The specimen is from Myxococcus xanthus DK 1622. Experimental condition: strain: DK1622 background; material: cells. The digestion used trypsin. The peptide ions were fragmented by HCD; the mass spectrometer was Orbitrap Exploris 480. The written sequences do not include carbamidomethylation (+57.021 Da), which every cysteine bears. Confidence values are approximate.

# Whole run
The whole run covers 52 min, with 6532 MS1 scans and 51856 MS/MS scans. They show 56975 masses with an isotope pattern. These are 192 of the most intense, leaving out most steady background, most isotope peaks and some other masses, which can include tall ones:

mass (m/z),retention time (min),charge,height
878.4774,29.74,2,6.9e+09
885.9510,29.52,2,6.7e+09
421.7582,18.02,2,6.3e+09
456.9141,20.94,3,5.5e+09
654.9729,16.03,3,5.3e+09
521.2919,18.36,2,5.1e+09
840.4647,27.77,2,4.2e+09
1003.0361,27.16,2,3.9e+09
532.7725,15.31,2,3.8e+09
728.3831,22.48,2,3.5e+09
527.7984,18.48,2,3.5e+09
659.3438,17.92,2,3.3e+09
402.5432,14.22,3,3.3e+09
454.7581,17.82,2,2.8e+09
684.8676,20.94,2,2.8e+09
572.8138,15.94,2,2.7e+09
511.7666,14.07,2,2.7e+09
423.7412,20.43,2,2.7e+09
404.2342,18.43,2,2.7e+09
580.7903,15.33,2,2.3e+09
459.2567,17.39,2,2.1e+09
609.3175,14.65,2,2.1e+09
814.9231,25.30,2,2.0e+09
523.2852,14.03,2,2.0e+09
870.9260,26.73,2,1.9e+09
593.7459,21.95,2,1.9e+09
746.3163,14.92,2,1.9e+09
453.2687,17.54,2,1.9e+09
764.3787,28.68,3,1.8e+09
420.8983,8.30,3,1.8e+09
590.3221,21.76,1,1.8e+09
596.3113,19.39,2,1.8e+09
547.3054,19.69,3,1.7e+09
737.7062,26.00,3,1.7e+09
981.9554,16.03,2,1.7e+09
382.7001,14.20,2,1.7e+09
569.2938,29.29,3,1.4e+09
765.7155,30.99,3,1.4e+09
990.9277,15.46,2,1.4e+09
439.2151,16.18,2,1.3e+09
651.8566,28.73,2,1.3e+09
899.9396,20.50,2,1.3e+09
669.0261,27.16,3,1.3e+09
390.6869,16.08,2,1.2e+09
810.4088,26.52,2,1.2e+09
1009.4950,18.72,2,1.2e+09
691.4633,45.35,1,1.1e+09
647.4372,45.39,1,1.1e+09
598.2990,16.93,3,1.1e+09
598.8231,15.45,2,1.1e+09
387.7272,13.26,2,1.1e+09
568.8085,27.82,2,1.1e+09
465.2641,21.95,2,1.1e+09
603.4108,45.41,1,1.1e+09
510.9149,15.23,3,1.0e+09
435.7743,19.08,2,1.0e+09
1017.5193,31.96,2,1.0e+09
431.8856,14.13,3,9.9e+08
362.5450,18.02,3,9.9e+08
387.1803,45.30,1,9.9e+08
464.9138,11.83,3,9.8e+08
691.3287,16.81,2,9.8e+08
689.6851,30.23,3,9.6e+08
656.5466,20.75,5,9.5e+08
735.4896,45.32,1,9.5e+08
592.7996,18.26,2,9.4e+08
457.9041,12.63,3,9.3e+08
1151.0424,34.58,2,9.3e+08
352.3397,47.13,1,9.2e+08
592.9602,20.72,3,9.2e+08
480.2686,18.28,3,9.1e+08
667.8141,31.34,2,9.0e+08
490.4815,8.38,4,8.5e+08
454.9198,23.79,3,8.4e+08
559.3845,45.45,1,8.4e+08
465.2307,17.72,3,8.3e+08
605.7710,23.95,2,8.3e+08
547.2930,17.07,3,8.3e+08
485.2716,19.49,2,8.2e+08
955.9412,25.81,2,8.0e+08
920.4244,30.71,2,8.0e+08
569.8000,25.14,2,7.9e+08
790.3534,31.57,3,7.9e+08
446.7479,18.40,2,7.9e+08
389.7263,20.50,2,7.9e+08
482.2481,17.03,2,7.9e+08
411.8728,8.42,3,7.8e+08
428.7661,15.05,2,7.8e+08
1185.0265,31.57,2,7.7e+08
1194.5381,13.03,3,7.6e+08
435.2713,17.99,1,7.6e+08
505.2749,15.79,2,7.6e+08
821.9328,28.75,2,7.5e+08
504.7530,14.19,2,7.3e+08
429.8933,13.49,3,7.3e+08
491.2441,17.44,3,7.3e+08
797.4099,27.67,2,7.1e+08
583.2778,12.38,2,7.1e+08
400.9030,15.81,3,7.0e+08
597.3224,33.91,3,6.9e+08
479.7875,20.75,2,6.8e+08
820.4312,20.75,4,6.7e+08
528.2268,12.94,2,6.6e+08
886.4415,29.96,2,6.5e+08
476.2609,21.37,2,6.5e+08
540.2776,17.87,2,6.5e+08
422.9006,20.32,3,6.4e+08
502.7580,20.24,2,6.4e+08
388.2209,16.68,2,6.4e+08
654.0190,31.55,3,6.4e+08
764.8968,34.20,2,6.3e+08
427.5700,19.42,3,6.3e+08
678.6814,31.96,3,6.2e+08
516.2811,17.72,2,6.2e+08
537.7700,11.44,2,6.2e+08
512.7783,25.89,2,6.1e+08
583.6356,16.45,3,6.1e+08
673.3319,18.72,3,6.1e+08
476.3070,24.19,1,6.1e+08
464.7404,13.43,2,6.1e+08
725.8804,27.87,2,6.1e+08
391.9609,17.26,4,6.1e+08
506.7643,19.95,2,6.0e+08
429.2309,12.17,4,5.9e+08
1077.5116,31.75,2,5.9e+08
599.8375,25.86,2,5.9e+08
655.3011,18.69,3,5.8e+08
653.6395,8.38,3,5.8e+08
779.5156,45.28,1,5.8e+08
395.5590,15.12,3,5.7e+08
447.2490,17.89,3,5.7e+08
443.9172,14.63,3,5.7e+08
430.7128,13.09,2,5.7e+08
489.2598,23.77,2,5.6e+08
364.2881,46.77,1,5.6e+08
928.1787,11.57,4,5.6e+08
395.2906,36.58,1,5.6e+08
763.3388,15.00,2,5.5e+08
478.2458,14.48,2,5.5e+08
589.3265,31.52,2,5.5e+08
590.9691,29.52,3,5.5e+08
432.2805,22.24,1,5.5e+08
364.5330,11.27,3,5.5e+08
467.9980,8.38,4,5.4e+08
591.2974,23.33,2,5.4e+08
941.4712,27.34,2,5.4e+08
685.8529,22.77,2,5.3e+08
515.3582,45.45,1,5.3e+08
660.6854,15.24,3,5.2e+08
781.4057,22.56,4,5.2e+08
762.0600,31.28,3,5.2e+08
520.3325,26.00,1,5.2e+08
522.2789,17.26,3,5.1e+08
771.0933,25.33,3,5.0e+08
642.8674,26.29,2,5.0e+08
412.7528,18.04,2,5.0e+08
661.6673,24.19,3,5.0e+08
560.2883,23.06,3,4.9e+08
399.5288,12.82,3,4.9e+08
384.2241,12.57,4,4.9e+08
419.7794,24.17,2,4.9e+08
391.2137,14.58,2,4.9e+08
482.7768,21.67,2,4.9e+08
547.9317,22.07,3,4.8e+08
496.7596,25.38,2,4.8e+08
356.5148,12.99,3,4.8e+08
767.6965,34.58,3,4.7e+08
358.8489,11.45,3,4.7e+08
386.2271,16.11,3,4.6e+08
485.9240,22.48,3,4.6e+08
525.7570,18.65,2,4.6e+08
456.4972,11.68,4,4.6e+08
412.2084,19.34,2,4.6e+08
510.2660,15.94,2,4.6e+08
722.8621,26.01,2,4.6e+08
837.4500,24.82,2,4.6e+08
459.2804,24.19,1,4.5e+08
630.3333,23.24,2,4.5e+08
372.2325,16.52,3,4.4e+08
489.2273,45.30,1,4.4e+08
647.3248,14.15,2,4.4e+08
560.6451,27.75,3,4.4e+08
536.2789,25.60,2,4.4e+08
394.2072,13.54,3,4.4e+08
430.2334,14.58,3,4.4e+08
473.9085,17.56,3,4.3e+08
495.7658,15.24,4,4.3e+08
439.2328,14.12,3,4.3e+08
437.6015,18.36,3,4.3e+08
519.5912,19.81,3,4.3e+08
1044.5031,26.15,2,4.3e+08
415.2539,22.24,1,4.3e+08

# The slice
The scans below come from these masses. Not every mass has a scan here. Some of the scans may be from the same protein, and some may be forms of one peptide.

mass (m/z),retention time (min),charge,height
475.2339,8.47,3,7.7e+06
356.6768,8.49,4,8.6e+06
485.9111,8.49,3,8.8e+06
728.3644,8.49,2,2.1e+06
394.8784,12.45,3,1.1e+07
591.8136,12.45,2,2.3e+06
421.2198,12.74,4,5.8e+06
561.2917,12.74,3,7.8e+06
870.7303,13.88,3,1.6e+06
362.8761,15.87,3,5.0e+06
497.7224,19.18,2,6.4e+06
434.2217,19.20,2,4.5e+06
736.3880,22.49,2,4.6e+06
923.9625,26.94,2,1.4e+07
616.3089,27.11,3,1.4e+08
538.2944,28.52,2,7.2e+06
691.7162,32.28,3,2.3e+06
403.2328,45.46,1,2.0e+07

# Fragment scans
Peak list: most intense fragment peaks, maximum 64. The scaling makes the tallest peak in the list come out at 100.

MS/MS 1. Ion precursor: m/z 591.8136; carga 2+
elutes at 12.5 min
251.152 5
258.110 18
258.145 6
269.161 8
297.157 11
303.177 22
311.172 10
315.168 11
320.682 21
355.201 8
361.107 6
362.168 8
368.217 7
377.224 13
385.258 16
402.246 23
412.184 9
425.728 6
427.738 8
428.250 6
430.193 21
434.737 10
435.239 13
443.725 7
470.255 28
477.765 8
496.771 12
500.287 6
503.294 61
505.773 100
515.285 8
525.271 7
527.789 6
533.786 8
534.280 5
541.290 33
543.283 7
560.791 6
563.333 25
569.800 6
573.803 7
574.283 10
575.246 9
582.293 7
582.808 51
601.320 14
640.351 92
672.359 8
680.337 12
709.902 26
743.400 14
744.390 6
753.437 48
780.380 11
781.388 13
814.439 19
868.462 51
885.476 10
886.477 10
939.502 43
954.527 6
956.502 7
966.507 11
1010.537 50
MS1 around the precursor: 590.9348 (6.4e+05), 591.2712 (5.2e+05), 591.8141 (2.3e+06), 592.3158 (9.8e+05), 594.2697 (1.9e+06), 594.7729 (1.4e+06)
Peptide: TAAADLHTVAGR - confident
From: Probable transcriptional regulatory protein MXAN_4974 (MXAN_4974, Q1D2J3)
Annotation: internal LH (251.152); internal AAD (258.110); b4-H2O (297.157); y3 (303.177); b4 (315.168); y6^2 (320.682); y7-H2O^2 (368.217); y7^2 (377.224); y4 (402.246); b5-H2O (412.184); y8-H2O^2 (425.728); b5 (430.193); y8^2 (434.737); y9^2 (470.255); y10-H2O^2 (496.771); y5 (503.294); y10^2 (505.773); a6 (515.285); b6-H2O (525.271); y11^2 (541.290); b6 (543.283); precursor-H2O^2 (582.808); y6 (640.351); b7 (680.337); y7 (753.437); b8 (781.388); y8 (868.462); y9 (939.502); y10 (1010.537)

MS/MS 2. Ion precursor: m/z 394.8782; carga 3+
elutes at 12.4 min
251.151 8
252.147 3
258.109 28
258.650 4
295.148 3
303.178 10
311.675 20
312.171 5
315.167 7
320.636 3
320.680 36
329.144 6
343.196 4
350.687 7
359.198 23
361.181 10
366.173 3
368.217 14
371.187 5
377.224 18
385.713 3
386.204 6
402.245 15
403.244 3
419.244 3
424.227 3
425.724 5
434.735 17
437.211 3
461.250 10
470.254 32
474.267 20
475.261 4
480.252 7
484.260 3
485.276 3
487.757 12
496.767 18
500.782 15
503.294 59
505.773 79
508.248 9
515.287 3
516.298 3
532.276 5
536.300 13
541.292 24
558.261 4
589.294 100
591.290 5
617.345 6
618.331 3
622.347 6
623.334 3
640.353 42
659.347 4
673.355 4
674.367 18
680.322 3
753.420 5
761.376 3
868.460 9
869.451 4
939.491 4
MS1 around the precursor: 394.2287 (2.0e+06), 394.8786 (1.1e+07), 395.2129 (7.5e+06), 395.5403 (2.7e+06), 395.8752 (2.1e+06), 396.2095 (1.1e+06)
Same neutral mass as scan 1, at another charge and at about the same time. The peaks in common include scan 1's y6^2, y7^2, y8, y8^2, y9, y9^2, y10^2 and y11^2.
Peptide: TAAADLHTVAGR - confident
From: Probable transcriptional regulatory protein MXAN_4974 (MXAN_4974, Q1D2J3)
Annotation: internal LH (251.151); y5^2 (252.147); internal AAD (258.109); y3 (303.178); y6-H2O^2 (311.675); b4 (315.167); y6^2 (320.680); internal AAAD (329.144); y7-H2O^2 (368.217); y7^2 (377.224); y4 (402.245); y8^2 (434.735); y9-H2O^2 (461.250); y9^2 (470.254); y10-H2O^2 (496.767); y5 (503.294); y10^2 (505.773); y11^2 (541.292); y6-H2O (622.347); y6 (640.353); y8 (868.460); y9 (939.491)

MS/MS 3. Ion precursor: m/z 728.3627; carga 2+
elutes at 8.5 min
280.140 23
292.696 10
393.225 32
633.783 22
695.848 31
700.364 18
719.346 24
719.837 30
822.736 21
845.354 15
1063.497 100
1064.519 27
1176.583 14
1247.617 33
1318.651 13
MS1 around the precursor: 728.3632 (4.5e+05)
Peptide: HAALPSSSTSSSAPR - fairly confident
From: Membrane protein (MXAN_5028, Q1D2E0)
Annotation: b3 (280.140); b4 (393.225); y11 (1063.497); y12 (1176.583); y13 (1247.617); y14 (1318.651)

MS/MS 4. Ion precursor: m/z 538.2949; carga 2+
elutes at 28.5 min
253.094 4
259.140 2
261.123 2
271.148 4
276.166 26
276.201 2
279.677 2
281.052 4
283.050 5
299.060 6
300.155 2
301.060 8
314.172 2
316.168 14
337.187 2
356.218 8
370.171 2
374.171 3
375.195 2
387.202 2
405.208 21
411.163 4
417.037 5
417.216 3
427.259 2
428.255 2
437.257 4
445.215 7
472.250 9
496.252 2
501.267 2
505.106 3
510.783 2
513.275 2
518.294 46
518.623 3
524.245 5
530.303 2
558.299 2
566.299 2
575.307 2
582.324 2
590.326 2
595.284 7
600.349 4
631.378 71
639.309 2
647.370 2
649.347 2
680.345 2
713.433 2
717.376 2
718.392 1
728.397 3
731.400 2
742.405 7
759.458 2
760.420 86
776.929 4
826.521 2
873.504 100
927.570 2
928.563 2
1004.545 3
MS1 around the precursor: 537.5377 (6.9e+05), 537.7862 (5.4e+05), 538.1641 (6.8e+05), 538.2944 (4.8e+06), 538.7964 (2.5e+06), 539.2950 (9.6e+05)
Peptide: AMLELLETR - confident
From: General secretory system II protein E, N-terminal domain protein (MXAN_3836, Q1D5Q5)
Annotation: y2-NH3 (259.140); y2 (276.166); b3 (316.168); internal LEL (356.218); y3-H2O (387.202); y3 (405.208); a4 (417.216); y7-H2O^2 (428.255); y7^2 (437.257); b4 (445.215); y4-NH3 (501.267); y4 (518.294); a5 (530.303); b5 (558.299); y5 (631.378); y6-H2O (742.405); y6 (760.420); y7 (873.504); y8 (1004.545)
Another precursor seems to contribute: SHADLAPYIDHTLLKPEAR/4 at m/z 537.54, with b4 (411.163); y4 (472.250); b5 (524.245); b6 (595.284); y5 (600.349); y6 (713.433)

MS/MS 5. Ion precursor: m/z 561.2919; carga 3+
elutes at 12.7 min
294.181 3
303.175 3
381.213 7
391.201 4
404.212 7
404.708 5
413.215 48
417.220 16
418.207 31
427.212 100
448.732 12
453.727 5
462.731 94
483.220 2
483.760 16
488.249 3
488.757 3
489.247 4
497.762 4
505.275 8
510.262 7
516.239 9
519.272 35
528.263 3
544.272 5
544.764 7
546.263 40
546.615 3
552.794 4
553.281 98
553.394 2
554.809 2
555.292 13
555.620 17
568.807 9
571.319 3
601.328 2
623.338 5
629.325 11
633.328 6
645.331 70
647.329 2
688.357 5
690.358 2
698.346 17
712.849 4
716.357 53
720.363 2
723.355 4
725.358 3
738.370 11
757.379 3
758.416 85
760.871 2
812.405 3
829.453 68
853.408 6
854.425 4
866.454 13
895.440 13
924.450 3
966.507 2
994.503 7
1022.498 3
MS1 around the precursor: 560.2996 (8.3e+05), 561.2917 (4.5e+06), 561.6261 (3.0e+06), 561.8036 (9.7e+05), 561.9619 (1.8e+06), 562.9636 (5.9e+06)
Peptide: TREELSHALVENQR - confident
From: Membrane protein (MXAN_5028, Q1D2E0)
Annotation: y2 (303.175); y3 (417.220); b7-H2O^2 (418.207); b7^2 (427.212); b8-H2O^2 (453.727); b8^2 (462.731); y8^2 (483.760); a4 (488.249); b9-H2O^2 (510.262); b4 (516.239); b9^2 (519.272); y4 (546.263); precursor-H2O^3 (555.292); precursor-NH3^3 (555.620); b10^2 (568.807); a5 (601.328); b5 (629.325); b11^2 (633.328); y5 (645.331); b6-H2O (698.346); b6 (716.357); y6 (758.416); y7 (829.453); b7 (853.408); b8 (924.450); y8 (966.507)

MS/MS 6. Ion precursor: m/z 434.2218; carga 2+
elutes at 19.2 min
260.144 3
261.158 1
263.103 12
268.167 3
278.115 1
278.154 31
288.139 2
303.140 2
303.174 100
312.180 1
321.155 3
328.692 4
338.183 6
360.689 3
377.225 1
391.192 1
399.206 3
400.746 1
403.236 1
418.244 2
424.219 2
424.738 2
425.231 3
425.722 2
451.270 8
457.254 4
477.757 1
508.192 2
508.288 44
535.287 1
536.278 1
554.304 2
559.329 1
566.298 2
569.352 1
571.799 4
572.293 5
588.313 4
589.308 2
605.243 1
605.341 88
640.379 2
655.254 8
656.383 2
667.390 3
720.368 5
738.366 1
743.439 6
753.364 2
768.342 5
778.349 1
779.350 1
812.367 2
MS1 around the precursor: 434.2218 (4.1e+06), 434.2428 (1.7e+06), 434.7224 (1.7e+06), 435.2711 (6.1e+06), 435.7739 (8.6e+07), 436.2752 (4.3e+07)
Peptide: FDPGLYR - confident
From: Peptide chain release factor 3 (prfC, Q1CZP6)
Annotation: b2 (263.103); internal PGL (268.167); y5^2 (303.174); y2-NH3 (321.155); y2 (338.183); y6^2 (360.689); y3 (451.270); y4 (508.288); y5-NH3 (588.313); y5 (605.341); y6 (720.368)

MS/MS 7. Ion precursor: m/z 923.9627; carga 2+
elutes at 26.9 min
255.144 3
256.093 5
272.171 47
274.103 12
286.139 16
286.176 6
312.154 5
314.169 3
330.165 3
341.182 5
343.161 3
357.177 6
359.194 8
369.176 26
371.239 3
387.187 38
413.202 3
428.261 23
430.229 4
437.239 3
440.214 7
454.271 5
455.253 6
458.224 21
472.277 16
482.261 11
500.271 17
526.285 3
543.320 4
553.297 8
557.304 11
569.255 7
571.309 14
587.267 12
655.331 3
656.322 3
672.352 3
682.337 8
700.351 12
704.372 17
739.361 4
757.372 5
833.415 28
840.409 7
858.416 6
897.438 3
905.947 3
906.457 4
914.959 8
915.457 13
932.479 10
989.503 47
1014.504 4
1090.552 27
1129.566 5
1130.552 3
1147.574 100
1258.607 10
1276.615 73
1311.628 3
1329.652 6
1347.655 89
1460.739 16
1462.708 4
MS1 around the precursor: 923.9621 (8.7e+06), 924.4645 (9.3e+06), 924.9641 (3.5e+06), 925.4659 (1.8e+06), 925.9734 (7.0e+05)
Peptide: IGDTLAEGTGVEFEGVPR - confident
From: Peptide chain release factor 3 (prfC, Q1CZP6)
Annotation: y2-NH3 (255.144); internal GDT-H2O (256.093); y2 (272.171); internal GDT (274.103); b3 (286.139); internal TLA (286.176); internal DTL-H2O (312.154); internal LAE (314.169); internal DTL (330.165); a4 (359.194); b4-H2O (369.176); y3 (371.239); b4 (387.187); y4 (428.261); a5 (472.277); b5-H2O (482.261); b5 (500.271); b6-H2O (553.297); y5 (557.304); b6 (571.309); a7 (672.352); b7-H2O (682.337); b7 (700.351); y6 (704.372); b8-H2O (739.361); b8 (757.372); y7 (833.415); b9-H2O (840.409); b9 (858.416); b10-H2O (897.438); precursor-H2O^2 (914.959); precursor-H2O^2 iso1 (915.457); y8 (932.479); y9 (989.503); b11 (1014.504); y10 (1090.552); y11-H2O (1129.566); y11-NH3 (1130.552); y11 (1147.574); y12-H2O (1258.607); y12 (1276.615); y13-H2O (1329.652); y13 (1347.655); y14 (1460.739)

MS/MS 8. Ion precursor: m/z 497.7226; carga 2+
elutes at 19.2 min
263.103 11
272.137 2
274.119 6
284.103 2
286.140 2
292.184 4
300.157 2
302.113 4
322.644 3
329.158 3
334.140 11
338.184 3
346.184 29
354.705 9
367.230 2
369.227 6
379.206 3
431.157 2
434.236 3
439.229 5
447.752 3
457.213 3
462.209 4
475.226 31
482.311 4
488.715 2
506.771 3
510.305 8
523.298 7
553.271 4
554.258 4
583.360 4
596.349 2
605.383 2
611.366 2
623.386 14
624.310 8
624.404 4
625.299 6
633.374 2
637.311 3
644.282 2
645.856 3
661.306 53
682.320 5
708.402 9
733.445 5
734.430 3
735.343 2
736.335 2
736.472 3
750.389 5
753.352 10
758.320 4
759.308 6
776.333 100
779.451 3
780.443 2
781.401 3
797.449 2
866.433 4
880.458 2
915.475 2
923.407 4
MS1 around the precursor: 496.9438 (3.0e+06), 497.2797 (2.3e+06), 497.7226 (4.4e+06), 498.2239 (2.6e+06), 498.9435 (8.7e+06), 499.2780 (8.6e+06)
Peptide: AFDWEGNR - confident
From: Peptide chain release factor 3 (prfC, Q1CZP6)
Annotation: internal FD (263.103); y2-NH3 (272.137); internal DW-CO (274.119); internal DW (302.113); y5-NH3^2 (322.644); y3-NH3 (329.158); b3 (334.140); y3 (346.184); internal DWE (431.157); y4-H2O (457.213); y7^2 (462.209); y4 (475.226); precursor-H2O^2 (488.715); y5-NH3 (644.282); y5 (661.306); y6-H2O (758.320); y6-NH3 (759.308); y6 (776.333); y7 (923.407)
Another precursor seems to contribute: AGKGPVLLEANTYR/3 at m/z 496.94, with y2 (338.184); y3 (439.229); b6 (510.305); y4 (553.271); b7 (623.386); y5 (624.310); b8 (736.472); y6 (753.352); y7 (866.433)

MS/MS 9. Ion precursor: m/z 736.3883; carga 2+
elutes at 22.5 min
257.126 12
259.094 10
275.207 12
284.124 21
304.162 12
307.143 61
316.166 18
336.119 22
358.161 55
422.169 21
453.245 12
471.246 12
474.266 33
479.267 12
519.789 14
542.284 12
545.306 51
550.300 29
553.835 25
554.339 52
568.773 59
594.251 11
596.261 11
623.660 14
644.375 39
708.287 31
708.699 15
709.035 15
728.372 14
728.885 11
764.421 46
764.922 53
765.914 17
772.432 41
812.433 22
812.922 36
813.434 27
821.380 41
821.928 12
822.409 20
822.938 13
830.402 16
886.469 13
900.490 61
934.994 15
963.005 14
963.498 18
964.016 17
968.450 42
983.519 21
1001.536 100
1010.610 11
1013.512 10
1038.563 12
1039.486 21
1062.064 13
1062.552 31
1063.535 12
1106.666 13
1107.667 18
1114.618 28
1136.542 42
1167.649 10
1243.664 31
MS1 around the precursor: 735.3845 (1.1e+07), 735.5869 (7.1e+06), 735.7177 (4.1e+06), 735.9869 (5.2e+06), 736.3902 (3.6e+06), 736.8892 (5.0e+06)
Peptide: VEELTQQVAGLER - confident
From: General secretory system II protein E, N-terminal domain protein (MXAN_3836, Q1D5Q5)
Annotation: y2 (304.162); b3 (358.161); b4 (471.246); y4 (474.266); y5 (545.306); y6 (644.375); y7 (772.432); y8 (900.490); y9-H2O (983.519); y9 (1001.536); y10 (1114.618); y11 (1243.664)

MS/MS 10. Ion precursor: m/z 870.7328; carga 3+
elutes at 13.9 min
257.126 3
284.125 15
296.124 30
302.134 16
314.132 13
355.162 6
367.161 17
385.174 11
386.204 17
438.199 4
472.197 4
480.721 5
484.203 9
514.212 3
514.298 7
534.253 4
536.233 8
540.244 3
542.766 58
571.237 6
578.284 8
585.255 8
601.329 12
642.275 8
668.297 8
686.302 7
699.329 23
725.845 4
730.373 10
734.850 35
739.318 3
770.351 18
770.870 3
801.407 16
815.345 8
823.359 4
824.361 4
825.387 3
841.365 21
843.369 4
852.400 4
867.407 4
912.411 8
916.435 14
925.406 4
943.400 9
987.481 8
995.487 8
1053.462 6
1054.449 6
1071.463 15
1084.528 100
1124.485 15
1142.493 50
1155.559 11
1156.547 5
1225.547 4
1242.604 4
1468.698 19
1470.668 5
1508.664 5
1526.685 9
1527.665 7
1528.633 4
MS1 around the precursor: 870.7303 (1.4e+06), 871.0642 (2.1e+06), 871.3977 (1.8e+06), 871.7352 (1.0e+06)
Peptide: TEAPADTEQQAPESAPADAESKPAQA - confident
From: Membrane protein (MXAN_5028, Q1D2E0)
Annotation: internal QQ (257.126); b3-H2O (284.125); internal PES-H2O (296.124); b3 (302.134); internal PES (314.132); internal APAD (355.162); internal PADT (385.174); y4 (386.204); internal PADAE (484.203); internal PADTE (514.212); y5 (514.298); y11-NH3^2 (534.253); y11^2 (542.766); internal PADAES (571.237); y12^2 (578.284); b6 (585.255); y6 (601.329); internal PADTEQ (642.275); b7-H2O (668.297); b7 (686.302); y15-H2O^2 (725.845); y7 (730.373); y15^2 (734.850); y23^3 (770.351); y8 (801.407); b8 (815.345); y17-H2O^2 (825.387); y9 (916.435); b9-H2O (925.406); b9 (943.400); y10 (987.481); b10-H2O (1053.462); b10-NH3 (1054.449); b10 (1071.463); y11 (1084.528); b11-H2O (1124.485); b11 (1142.493); y12 (1155.559); y13-NH3 (1225.547); y13 (1242.604); y15 (1468.698); b15-H2O (1508.664); b15 (1526.685)

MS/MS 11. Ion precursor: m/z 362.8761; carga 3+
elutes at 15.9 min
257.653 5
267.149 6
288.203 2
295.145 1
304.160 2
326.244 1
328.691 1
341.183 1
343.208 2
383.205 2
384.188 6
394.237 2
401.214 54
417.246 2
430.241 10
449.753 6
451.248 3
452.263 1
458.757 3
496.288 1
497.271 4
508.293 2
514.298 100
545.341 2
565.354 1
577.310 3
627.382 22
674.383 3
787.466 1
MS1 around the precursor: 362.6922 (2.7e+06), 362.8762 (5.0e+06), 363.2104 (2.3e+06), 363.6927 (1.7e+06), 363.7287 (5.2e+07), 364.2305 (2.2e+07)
Peptide: AVELEKELR - fairly confident
From: Membrane protein (MXAN_5028, Q1D2E0)
Annotation: y2 (288.203); y5-H2O^2 (328.691); y6^2 (394.237); y3 (417.246); y7-H2O^2 (449.753); y7^2 (458.757); y8^2 (508.293); y4 (545.341); y5 (674.383); y6 (787.466)

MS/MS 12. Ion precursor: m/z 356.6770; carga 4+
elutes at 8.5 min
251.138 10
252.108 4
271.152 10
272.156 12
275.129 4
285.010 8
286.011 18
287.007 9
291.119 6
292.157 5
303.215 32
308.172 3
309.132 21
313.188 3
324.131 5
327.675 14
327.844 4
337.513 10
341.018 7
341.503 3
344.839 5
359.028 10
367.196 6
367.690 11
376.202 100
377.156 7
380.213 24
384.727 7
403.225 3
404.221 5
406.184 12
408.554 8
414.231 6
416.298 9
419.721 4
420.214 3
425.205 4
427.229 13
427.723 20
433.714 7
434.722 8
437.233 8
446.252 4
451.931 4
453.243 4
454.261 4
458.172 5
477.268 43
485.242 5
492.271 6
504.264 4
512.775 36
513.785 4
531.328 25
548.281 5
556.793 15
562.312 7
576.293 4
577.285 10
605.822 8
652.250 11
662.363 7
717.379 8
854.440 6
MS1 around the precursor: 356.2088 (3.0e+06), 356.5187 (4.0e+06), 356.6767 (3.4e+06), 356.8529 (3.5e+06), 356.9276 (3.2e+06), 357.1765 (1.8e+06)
Peptide: IQANMDPAHRDR - confident
From: Peptide chain release factor 3 (prfC, Q1CZP6)
Annotation: y6^3 (251.138); y4^2 (292.157); b3 (313.188); y5^2 (327.675); y6-H2O^2 (367.196); y6-NH3^2 (367.690); y6^2 (376.202); y7-NH3^2 (425.205); b4 (427.229); y7^2 (433.714); y3 (446.252); internal NMDP (458.172); internal PAHRD (577.285)

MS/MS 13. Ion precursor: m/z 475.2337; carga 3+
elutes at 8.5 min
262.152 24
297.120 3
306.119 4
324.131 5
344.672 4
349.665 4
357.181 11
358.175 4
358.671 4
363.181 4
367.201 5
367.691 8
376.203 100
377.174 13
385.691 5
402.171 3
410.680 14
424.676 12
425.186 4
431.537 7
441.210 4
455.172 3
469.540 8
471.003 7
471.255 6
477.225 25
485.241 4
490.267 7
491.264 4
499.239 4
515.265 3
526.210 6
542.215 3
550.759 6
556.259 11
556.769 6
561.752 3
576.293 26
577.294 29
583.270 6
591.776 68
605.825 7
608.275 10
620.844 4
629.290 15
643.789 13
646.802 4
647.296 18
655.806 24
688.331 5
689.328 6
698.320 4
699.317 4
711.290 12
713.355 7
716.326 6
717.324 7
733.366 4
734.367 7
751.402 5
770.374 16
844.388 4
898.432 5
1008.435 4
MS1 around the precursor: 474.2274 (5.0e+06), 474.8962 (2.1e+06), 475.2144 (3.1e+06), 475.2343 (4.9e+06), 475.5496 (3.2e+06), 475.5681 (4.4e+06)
Peptide: IQANMDPAHRDR - fairly confident
From: Peptide chain release factor 3 (prfC, Q1CZP6)
Annotation: y6-H2O^2 (367.201); y6-NH3^2 (367.691); y6^2 (376.203); y8^2 (499.239); y9^2 (556.259); y10^2 (591.776); y11-H2O^2 (646.802); y11-NH3^2 (647.296); y11^2 (655.806); y6-NH3 (734.367); y6 (751.402)
Another precursor seems to contribute: HADMAQGHVNMGR/3 at m/z 475.22, with b3 (324.131); y3 (363.181); b4 (455.172); y4 (477.225); b5 (526.210); y5 (576.293); b7 (711.290); y6 (713.355); y7 (770.374); y8 (898.432)

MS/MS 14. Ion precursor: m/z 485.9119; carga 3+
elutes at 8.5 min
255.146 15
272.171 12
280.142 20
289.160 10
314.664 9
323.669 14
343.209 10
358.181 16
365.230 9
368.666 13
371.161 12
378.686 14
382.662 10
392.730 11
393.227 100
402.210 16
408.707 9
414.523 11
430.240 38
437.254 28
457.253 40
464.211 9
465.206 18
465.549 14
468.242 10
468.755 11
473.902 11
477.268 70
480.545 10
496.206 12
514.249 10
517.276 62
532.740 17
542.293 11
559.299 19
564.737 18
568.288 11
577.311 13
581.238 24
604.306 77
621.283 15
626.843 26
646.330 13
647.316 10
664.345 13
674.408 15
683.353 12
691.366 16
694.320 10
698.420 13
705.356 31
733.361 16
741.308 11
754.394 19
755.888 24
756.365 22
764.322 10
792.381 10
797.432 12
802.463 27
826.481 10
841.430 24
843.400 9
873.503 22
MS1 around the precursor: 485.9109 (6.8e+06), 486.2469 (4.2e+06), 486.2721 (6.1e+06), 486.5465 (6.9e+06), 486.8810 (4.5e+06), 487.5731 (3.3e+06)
Peptide: HAALPSSSTSSSAPR - confident
From: Membrane protein (MXAN_5028, Q1D2E0)
Annotation: y2-NH3 (255.146); y2 (272.171); b3 (280.142); b6^2 (289.160); b7-H2O^2 (323.669); y3 (343.209); a4 (365.230); b4 (393.227); y4 (430.240); y5 (517.276); b6-H2O (559.299); b6 (577.311); y6 (604.306); b7-H2O (646.330); b7 (664.345); y7 (705.356); b8-H2O (733.361); y8 (792.381)

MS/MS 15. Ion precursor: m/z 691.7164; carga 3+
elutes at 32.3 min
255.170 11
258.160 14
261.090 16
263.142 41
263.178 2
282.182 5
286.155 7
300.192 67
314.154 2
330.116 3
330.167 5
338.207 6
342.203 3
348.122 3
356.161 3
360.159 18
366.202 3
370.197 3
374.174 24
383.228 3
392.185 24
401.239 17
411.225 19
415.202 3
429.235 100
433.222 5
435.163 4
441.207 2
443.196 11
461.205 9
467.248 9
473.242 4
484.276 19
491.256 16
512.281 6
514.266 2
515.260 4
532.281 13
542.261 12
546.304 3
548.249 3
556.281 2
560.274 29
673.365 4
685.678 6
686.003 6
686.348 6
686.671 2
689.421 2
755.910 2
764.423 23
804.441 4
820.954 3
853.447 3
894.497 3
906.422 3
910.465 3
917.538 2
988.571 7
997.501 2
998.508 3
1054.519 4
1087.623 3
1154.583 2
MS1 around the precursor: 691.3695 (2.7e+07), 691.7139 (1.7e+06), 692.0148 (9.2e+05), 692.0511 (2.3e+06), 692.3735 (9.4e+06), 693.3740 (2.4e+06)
Peptide: WVFLPQNTVALDVDTVKK - fairly confident
From: Probable transcriptional regulatory protein MXAN_4974 (MXAN_4974, Q1D2J3)
Annotation: a2 (258.160); b2 (286.155); b3 (433.222); b4 (546.304); y6 (689.421); y14-NH3^2 (755.910); y14^2 (764.423); y7 (804.441); y15^2 (820.954); y16^2 (894.497); y8 (917.538); y9 (988.571); y10 (1087.623)

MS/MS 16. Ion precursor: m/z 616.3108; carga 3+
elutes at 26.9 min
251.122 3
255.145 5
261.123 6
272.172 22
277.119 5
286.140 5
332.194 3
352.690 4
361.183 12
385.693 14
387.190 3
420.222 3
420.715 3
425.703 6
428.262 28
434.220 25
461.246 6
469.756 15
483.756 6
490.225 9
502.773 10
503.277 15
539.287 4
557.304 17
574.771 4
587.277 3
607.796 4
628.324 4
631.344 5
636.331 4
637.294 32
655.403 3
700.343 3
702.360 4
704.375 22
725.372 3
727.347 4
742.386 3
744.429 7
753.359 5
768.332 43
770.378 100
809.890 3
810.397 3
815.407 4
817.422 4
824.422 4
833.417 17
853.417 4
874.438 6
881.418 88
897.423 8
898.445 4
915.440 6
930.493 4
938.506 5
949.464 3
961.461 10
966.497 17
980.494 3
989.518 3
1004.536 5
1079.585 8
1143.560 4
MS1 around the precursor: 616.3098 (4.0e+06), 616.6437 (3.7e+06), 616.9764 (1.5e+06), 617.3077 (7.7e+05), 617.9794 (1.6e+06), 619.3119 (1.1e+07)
Same neutral mass as scan 7, in a different charge state and at about the same time. Shared peaks include that scan's b3, b4, y2, y4, y5, y6 and y7.
Peptide: IGDTLAEGTGVEFEGVPR - confident
From: Peptide chain release factor 3 (prfC, Q1CZP6)
Annotation: y2-NH3 (255.145); y2 (272.172); b3 (286.140); y6^2 (352.690); b4 (387.190); y4 (428.262); y5 (557.304); y6 (704.375); y7-H2O (815.407); y7 (833.417); b10 (915.440); b12 (1143.560)
Another precursor seems to contribute: AAIRDENPVLMFEGER/3 at m/z 616.31, with y3 (361.183); y4 (490.225); y5 (637.294); y6 (768.332); b7 (770.378); y7 (881.418); b9 (966.497); y8 (980.494); b10 (1079.585)

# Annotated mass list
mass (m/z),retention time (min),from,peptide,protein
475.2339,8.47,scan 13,IQANMDPAHRDR,prfC
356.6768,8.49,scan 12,IQANMDPAHRDR,prfC
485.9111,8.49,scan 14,HAALPSSSTSSSAPR,Membrane protein (Q1D2E0)
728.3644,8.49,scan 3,HAALPSSSTSSSAPR,Membrane protein (Q1D2E0)
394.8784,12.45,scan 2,TAAADLHTVAGR,MXAN_4974
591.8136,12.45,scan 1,TAAADLHTVAGR,MXAN_4974
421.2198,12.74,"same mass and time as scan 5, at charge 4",TREELSHALVENQR,Membrane protein (Q1D2E0)
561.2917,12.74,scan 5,TREELSHALVENQR,Membrane protein (Q1D2E0)
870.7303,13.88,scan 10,TEAPADTEQQAPESAPADAESKPAQA,Membrane protein (Q1D2E0)
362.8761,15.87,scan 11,AVELEKELR,Membrane protein (Q1D2E0)
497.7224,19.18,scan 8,AFDWEGNR,prfC
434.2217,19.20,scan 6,FDPGLYR,prfC
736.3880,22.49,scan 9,VEELTQQVAGLER,"General secretory system II protein E, N-terminal domain protein (Q1D5Q5)"
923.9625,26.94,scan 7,IGDTLAEGTGVEFEGVPR,prfC
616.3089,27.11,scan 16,IGDTLAEGTGVEFEGVPR,prfC
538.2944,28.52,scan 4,AMLELLETR,"General secretory system II protein E, N-terminal domain protein (Q1D5Q5)"
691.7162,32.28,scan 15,WVFLPQNTVALDVDTVKK,MXAN_4974
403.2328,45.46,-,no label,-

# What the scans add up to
- Scans 1, 2 and 15: 2 peptides of Probable transcriptional regulatory protein MXAN_4974 (MXAN_4974, Q1D2J3). These scans cover residues 175-186 and 199-216 of its 249 residues.
- Scans 3, 5, 10, 11 and 14: 4 peptides of Membrane protein (MXAN_5028, Q1D2E0). These scans cover residues 26-40, 116-129, 215-223 and 317-342 of its 342 residues.
- Scans 4 and 9: 2 peptides of General secretory system II protein E, N-terminal domain protein (MXAN_3836, Q1D5Q5). These scans cover residues 264-276 and 287-295 of its 308 residues.
- Scans 6, 7, 8, 12, 13 and 16: 4 peptides of Peptide chain release factor 3 (prfC, Q1CZP6). These scans cover residues 303-314, 368-392 and 485-492 of its 541 residues.